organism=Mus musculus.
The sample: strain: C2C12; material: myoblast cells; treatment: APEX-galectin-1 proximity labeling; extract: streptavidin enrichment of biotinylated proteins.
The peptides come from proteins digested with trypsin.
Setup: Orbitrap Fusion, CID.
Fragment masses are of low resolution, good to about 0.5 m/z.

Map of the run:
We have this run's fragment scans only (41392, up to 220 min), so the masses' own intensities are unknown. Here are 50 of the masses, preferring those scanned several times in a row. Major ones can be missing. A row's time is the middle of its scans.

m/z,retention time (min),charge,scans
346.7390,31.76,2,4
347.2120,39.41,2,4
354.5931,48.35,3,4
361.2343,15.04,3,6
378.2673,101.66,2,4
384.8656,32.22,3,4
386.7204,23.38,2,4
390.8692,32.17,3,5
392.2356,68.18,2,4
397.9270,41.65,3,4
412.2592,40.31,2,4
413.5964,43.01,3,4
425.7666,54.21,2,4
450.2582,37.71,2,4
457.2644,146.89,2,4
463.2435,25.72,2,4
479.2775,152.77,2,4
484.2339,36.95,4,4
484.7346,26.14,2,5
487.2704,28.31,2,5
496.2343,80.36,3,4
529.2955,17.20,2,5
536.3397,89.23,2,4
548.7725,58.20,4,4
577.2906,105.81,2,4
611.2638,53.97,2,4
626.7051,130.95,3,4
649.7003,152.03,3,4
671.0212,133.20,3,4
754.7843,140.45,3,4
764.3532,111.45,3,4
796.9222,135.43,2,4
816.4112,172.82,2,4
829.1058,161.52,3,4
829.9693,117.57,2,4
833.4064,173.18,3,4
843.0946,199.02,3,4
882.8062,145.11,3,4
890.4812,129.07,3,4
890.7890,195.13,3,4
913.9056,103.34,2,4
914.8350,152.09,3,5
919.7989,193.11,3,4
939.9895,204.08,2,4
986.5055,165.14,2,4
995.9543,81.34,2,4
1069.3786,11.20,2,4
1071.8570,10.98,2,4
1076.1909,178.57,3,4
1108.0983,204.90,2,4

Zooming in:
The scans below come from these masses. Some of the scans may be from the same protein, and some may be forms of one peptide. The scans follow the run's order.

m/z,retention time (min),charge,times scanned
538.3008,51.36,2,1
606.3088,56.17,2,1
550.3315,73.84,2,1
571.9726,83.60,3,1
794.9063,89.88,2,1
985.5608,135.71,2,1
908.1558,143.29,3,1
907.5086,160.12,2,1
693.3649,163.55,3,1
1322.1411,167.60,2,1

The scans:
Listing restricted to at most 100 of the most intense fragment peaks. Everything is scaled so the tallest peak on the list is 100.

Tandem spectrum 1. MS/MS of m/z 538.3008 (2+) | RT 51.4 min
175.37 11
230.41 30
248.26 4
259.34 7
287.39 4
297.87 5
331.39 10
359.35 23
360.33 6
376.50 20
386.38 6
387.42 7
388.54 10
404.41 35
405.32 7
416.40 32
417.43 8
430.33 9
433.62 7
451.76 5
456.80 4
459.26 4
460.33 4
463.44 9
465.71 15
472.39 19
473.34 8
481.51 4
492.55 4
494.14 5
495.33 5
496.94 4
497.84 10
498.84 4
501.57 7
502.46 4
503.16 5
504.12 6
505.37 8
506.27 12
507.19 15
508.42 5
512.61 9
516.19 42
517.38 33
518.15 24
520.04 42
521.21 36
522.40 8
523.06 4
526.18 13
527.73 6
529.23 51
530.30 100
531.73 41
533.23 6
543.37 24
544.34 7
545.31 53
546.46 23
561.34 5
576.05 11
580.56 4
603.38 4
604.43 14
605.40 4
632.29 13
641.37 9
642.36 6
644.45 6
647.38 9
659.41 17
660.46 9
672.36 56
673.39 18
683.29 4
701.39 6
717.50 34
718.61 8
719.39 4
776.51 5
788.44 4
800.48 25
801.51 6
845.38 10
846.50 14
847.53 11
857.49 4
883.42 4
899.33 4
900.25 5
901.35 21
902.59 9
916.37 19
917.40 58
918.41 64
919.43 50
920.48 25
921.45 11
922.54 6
Sequence: (+229.16)-ELAEQTR (confidence 70%)
Peak labels: y1+ 175.37, a1+ 331.39, b1+ 359.35, b1+ M+1 360.33, y3+ 404.41, y3+ M+1 405.32, b2+ 472.39, b2+ M+1 473.34, parent-H2O++ 529.23, y4+ 533.23, b3+ 543.37, b3+ M+1 544.34, y5+ 604.43, y5+ M+1 605.40, b4+ 672.36, b4+ M+1 673.39, y6+ 717.50, y6+ M+1 718.61, b5+ 800.48, b5+ M+1 801.51, b6+ 901.35

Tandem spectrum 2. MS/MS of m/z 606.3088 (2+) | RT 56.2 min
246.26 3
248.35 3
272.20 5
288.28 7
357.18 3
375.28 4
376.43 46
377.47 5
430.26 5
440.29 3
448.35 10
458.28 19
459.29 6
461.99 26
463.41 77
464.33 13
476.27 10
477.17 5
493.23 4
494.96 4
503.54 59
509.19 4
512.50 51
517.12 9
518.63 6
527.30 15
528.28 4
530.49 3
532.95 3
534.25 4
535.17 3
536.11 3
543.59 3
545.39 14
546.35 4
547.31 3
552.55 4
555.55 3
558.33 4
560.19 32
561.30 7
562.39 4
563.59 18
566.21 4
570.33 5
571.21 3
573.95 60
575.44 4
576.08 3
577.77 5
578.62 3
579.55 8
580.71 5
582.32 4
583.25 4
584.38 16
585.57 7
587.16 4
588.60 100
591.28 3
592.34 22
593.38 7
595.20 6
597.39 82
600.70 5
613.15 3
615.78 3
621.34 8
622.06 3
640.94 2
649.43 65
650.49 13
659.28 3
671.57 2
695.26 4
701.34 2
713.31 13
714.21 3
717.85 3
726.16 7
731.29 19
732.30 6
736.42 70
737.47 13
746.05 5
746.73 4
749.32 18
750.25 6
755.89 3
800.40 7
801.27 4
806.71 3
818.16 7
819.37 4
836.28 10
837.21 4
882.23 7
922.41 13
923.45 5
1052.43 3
Sequence: TSTWSGESK(+229.16) (confidence 99%)
Peak labels: b3-H2O+ 272.20, y1+ 376.43, y1+ M+1 377.47, b4-H2O+ 458.28, b4-H2O+ M+1 459.29, y6++ 461.99, y2+ 463.41, y2+ M+1 464.33, b4+ 476.27, y7++ 512.50, b5-H2O+ 545.39, b5-H2O+ M+1 546.35, y3+ 592.34, y3+ M+1 593.38, parent-H2O++ 597.39, y4+ 649.43, y4+ M+1 650.49, b7-H2O+ 731.29, b7-H2O+ M+1 732.30, y5+ 736.42, y5+ M+1 737.47, b7+ 749.32, b7+ M+1 750.25, b8+ 836.28, b8+ M+1 837.21, y6+ 922.41, y6+ M+1 923.45

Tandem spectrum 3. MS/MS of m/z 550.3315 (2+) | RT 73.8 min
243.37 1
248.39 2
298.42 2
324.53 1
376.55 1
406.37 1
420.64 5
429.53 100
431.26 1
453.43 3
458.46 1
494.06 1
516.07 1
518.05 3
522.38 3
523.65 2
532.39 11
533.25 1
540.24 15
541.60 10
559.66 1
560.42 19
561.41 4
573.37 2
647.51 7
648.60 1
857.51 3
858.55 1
Sequence: IEPLSPSK(+229.16) (confidence 99%)
Peak labels: y6++ 429.53, b4+ 453.43, b5-H2O+ 522.38, b5+ 540.24, parent-H2O++ 541.60, y3+ 560.42, y3+ M+1 561.41, y4+ 647.51, y4+ M+1 648.60, y6+ 857.51, y6+ M+1 858.55

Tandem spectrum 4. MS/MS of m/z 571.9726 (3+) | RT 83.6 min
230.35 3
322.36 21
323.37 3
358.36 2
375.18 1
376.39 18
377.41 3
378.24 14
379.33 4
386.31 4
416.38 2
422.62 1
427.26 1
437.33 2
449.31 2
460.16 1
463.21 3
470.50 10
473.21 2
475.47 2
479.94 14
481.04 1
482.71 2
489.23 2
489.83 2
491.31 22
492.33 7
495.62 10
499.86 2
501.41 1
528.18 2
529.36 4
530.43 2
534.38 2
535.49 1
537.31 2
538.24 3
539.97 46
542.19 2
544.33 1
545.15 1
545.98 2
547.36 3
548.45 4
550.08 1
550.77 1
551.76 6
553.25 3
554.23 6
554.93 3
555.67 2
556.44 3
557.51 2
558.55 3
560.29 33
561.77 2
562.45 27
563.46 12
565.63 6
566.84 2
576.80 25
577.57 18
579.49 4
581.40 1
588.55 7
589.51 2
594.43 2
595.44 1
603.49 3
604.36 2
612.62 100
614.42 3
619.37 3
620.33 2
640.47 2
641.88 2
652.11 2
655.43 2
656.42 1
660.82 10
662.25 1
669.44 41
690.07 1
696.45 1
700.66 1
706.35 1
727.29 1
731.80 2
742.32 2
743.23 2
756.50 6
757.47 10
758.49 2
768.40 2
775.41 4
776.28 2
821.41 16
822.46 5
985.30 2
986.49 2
Sequence: DDFIAGRPTTTYK(+229.16) (confidence 99%)
Peak labels: y1+ 376.39, y1+ M+1 377.41, b3+ 378.24, b3+ M+1 379.33, y6++ 470.50, b4+ 491.31, b4+ M+1 492.33, y11+++ 495.62, y7++ 548.45, b5+ 562.45, b5+ M+1 563.46, y8++ 576.80, b11++ 588.55, y9++ 612.62, b6+ 619.37, b12-H2O++ or y10-NH3++ 660.82, b7-H2O+ 757.47, b7-H2O+ M+1 758.49, b7+ 775.41, b7+ M+1 776.28

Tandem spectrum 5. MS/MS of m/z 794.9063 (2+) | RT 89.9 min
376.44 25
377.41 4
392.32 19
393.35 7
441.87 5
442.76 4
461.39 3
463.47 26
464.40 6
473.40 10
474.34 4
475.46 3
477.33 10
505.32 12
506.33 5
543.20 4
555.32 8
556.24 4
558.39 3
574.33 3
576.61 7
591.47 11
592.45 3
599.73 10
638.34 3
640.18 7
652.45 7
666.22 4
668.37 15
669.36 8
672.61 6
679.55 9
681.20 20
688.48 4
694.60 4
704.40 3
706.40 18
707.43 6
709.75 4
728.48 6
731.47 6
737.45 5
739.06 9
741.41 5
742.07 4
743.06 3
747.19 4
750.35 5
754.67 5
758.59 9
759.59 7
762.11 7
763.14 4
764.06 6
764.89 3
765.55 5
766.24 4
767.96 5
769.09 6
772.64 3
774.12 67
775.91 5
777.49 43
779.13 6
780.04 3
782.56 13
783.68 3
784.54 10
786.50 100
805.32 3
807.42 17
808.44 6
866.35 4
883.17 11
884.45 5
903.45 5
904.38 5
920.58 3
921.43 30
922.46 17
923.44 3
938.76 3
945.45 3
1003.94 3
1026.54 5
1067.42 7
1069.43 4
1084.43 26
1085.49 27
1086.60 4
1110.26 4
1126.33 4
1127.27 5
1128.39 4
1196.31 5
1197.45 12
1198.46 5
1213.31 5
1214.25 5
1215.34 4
Sequence: IDYIYNTDQSK(+229.16) (confidence 99%)
Peak labels: y1+ 376.44, y1+ M+1 377.41, b3+ 392.32, b3+ M+1 393.35, y2+ 463.47, y2+ M+1 464.40, a4+ 477.33, b4+ 505.32, b4+ M+1 506.33, y3+ 591.47, y3+ M+1 592.45, y8++ 599.73, b5+ 668.37, b5+ M+1 669.36, y9++ 681.20, y4+ 706.40, y4+ M+1 707.43, b6+ 782.56, b6+ M+1 783.68, y5+ 807.42, y5+ M+1 808.44, y6+ 921.43, y6+ M+1 922.46, y7+ 1084.43, y8+ 1197.45, y8+ M+1 1198.46

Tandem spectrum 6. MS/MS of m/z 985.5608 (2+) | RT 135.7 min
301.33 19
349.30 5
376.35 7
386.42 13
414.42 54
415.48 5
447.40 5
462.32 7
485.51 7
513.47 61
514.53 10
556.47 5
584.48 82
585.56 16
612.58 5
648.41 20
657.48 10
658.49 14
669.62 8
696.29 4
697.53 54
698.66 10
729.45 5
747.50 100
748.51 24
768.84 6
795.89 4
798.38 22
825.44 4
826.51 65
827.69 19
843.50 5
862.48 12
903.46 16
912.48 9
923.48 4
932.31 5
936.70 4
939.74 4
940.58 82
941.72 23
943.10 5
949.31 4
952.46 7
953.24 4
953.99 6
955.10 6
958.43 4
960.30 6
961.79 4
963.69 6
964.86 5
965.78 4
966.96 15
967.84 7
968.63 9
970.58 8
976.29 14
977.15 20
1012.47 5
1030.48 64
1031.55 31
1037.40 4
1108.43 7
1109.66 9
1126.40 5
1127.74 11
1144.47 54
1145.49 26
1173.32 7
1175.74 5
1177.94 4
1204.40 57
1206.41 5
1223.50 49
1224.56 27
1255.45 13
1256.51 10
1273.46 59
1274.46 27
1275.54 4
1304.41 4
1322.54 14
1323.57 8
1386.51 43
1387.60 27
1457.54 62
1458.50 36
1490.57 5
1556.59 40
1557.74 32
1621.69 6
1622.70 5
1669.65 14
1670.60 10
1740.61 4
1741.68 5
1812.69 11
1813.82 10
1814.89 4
Sequence: (+229.16)-AIVAIENPADVSVISSR (confidence 99%)
Peak labels: b1+ 301.33, y3+ 349.30, a2+ 386.42, b2+ 414.42, b2+ M+1 415.48, y4+ 462.32, a3+ 485.51, b3+ 513.47, b3+ M+1 514.53, a4+ 556.47, b4+ 584.48, b4+ M+1 585.56, y6+ 648.41, a5+ 669.62, b5+ 697.53, b5+ M+1 698.66, y7+ 747.50, y7+ M+1 748.51, a6+ 798.38, b6+ 826.51, b6+ M+1 827.69, y8+ 862.48, a7+ 912.48, b7-NH3+ 923.48, b7+ 940.58, b7+ M+1 941.72, parent-H2O++ 976.29, y10-H2O+ 1012.47, y10+ 1030.48, y10+ M+1 1031.55, b8+ 1037.40, b9+ 1108.43, y11-H2O+ 1126.40, y11+ 1144.47, y11+ M+1 1145.49, b10+ 1223.50, b10+ M+1 1224.56, y12-H2O+ 1255.45, y12-H2O+ M+1 1256.51, y12+ 1273.46, y12+ M+1 1274.46, b11+ 1322.54, b11+ M+1 1323.57, y13+ 1386.51, y13+ M+1 1387.60, y14+ 1457.54, y14+ M+1 1458.50, y15+ 1556.59, y15+ M+1 1557.74, y16+ 1669.65, y16+ M+1 1670.60

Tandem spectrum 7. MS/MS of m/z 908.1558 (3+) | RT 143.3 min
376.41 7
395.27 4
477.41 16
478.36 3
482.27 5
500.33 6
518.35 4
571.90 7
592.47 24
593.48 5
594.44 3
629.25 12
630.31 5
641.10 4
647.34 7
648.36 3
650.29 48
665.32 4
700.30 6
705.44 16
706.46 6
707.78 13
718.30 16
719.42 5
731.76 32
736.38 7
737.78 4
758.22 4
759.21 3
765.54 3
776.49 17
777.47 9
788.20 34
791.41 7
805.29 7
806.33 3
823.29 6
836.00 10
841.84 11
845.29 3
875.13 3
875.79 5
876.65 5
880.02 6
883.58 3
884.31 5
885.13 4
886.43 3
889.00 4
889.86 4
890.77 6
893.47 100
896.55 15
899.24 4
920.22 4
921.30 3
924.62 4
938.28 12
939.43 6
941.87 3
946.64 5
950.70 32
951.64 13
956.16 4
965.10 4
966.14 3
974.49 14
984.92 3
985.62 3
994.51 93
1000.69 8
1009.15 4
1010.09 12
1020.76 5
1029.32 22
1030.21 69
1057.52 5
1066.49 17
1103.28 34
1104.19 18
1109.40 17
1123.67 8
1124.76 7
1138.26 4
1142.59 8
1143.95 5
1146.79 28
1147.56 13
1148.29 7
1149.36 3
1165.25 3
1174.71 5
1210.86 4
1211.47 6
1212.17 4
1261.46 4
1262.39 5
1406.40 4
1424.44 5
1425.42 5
Sequence: EATESFASDPILYRPVAVALDTK(+229.16) (confidence 99%)
Peak labels: y1+ 376.41, y2+ 477.41, y2+ M+1 478.36, b5+ 518.35, y3+ 592.47, y3+ M+1 593.48, b6-H2O+ 647.34, b6-H2O+ M+1 648.36, y10++ 650.29, b6+ 665.32, y4+ 705.44, y4+ M+1 706.46, b7-H2O+ 718.30, b7-H2O+ M+1 719.42, y11++ 731.76, b7+ 736.38, y5+ 776.49, y5+ M+1 777.47, y12++ 788.20, b8+ 823.29, y21+++ 841.84, y14++ 893.47, b9+ 938.28, b9+ M+1 939.43, y7+ 946.64, y15++ 950.70, b18++ 974.49, y16++ 994.51, b20++ 1066.49, y18++ 1103.28, y19++ 1146.79

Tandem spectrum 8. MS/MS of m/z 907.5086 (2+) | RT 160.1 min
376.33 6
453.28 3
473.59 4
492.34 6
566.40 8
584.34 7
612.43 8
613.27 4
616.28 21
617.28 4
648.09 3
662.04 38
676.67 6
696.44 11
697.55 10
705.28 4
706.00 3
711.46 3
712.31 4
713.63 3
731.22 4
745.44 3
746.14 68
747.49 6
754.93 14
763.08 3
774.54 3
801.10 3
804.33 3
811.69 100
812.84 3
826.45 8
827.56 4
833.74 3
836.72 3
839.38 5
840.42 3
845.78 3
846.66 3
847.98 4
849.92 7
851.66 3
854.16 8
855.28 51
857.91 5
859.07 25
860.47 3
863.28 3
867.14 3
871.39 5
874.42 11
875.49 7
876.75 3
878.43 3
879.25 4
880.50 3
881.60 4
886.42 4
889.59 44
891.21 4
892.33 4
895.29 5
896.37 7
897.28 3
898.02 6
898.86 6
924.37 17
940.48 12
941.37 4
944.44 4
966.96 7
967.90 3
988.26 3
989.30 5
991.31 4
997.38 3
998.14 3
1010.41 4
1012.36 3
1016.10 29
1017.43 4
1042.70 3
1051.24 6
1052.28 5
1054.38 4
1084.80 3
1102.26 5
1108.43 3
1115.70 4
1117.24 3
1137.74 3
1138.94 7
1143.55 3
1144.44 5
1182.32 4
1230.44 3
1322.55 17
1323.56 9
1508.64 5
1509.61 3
Against scan 6, the neutral mass is about 156.10 Da lighter. Recurring here: that scan's b4+, b6+, b7+ and b11+. Shifted by that mass: that scan's y6+ to 492.34 (y5+ here), y10+ to 874.42 (y9+ here).
Sequence: (+229.16)-AIVAIENPADVSVISS (confidence 90%)
Peak labels: y5+ 492.34, b4-H2O+ 566.40, b4+ 584.34, b6+ 826.45, b6+ M+1 827.56, y9+ 874.42, y9+ M+1 875.49, b7+ 940.48, b7+ M+1 941.37, b11+ 1322.55, b11+ M+1 1323.56

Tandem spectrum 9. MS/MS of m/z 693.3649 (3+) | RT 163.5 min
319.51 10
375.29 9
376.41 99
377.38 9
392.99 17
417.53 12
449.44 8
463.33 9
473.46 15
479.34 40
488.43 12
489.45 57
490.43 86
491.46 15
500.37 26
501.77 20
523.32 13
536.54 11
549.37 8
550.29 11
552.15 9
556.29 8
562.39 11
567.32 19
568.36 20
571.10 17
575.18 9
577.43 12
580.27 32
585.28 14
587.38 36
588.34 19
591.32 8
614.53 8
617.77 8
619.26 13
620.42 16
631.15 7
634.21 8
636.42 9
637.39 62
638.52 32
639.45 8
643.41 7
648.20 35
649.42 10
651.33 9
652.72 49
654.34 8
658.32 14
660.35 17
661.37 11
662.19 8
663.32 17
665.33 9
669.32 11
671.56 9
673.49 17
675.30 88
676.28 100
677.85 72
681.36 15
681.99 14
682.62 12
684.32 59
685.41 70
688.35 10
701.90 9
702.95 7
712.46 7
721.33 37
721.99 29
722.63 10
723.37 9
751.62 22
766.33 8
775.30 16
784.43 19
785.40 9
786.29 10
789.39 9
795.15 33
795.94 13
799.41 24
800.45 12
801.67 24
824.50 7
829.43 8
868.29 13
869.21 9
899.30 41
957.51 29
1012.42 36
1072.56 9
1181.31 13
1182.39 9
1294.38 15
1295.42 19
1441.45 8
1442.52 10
Sequence: VDGTGFVVYDGALFFNK(+229.16) (confidence 99%)
Peak labels: y1+ 376.41, y1+ M+1 377.38, y4++ 392.99, y5++ 449.44, y2+ 490.43, y2+ M+1 491.46, y8++ 571.10, b6+ 577.43, b12++ 591.32, y3-NH3+ 620.42, y3+ 637.39, y3+ M+1 638.52, y9-H2O++ 643.41, b13++ 648.20, y9++ 652.72, b7-H2O+ 658.32, b7+ 676.28, y10++ 701.90, b14-H2O++ 712.46, b14++ 721.33, y11++ 751.62, b8+ 775.30, y4+ 784.43, y4+ M+1 785.40, b15++ 795.15

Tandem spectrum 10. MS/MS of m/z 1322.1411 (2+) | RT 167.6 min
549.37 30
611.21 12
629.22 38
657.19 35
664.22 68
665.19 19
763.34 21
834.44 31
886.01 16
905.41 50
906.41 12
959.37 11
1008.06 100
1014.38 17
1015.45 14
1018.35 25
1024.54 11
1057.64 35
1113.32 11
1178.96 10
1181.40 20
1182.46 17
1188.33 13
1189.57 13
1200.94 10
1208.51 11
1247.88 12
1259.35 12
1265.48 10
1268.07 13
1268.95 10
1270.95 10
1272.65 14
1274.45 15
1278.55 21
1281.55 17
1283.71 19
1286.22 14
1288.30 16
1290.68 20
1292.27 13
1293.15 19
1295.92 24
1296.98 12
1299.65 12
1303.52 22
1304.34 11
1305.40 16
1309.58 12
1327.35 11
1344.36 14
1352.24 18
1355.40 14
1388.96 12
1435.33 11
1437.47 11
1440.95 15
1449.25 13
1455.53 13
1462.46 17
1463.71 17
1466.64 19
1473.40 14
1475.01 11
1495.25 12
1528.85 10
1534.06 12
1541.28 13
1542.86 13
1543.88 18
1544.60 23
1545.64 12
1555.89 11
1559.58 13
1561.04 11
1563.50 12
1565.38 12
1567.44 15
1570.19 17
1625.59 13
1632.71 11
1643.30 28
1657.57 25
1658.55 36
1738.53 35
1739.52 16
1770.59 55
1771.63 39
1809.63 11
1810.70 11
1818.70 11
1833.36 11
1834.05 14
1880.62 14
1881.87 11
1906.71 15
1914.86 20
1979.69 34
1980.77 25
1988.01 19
Sequence: DSLVDVPFPNSYQYIAAVDYNPR (confidence 98%)
Peak labels: y4+ 549.37, b6-H2O+ 611.21, b6+ 629.22, y5+ 664.22, y5+ M+1 665.19, y6+ 763.34, y7+ 834.44, y15++ 886.01, y8+ 905.41, y8+ M+1 906.41, y16++ 959.37, y17++ 1008.06, y9+ 1018.35, y18++ 1057.64, y10+ 1181.40, y10+ M+1 1182.46, y11+ 1309.58, b13+ 1462.46, y13+ 1559.58, b14+ 1625.59, b15+ 1738.53, b15+ M+1 1739.52, y15+ 1770.59, y15+ M+1 1771.63, b16+ 1809.63, b16+ M+1 1810.70, b17+ 1880.62, b18+ 1979.69, b18+ M+1 1980.77

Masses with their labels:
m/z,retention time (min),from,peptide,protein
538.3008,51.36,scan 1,(+229.16)-ELAEQTR (uncertain),"Adgrl3, if the peptide is right"
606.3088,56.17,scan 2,TSTWSGESK(+229.16),Ncl
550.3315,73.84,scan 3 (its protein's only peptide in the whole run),IEPLSPSK(+229.16),Fxyd5 (rests on one peptide)
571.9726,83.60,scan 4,DDFIAGRPTTTYK(+229.16),Adgrl3
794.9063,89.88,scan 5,IDYIYNTDQSK(+229.16),Adgrl3
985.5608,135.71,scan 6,(+229.16)-AIVAIENPADVSVISSR,Rpsa
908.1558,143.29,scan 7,EATESFASDPILYRPVAVALDTK(+229.16),Pkm
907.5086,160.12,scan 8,(+229.16)-AIVAIENPADVSVISS,Rpsa
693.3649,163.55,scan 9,VDGTGFVVYDGALFFNK(+229.16),Adgrl3
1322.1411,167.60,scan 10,DSLVDVPFPNSYQYIAAVDYNPR,Adgrl3

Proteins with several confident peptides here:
- Scans 4, 5, 9 and 10: 4 peptides of Adhesion G protein-coupled receptor L3 (Adgrl3, Q80TS3). These scans cover residues 257-269, 274-290 and 407-440 of its 1537 residues. Scan 1 may belong here too.
- Scans 6 and 8: 2 peptides of Small ribosomal subunit protein uS2 (Rpsa, P14206). These scans cover residues 64-80 of its 295 residues.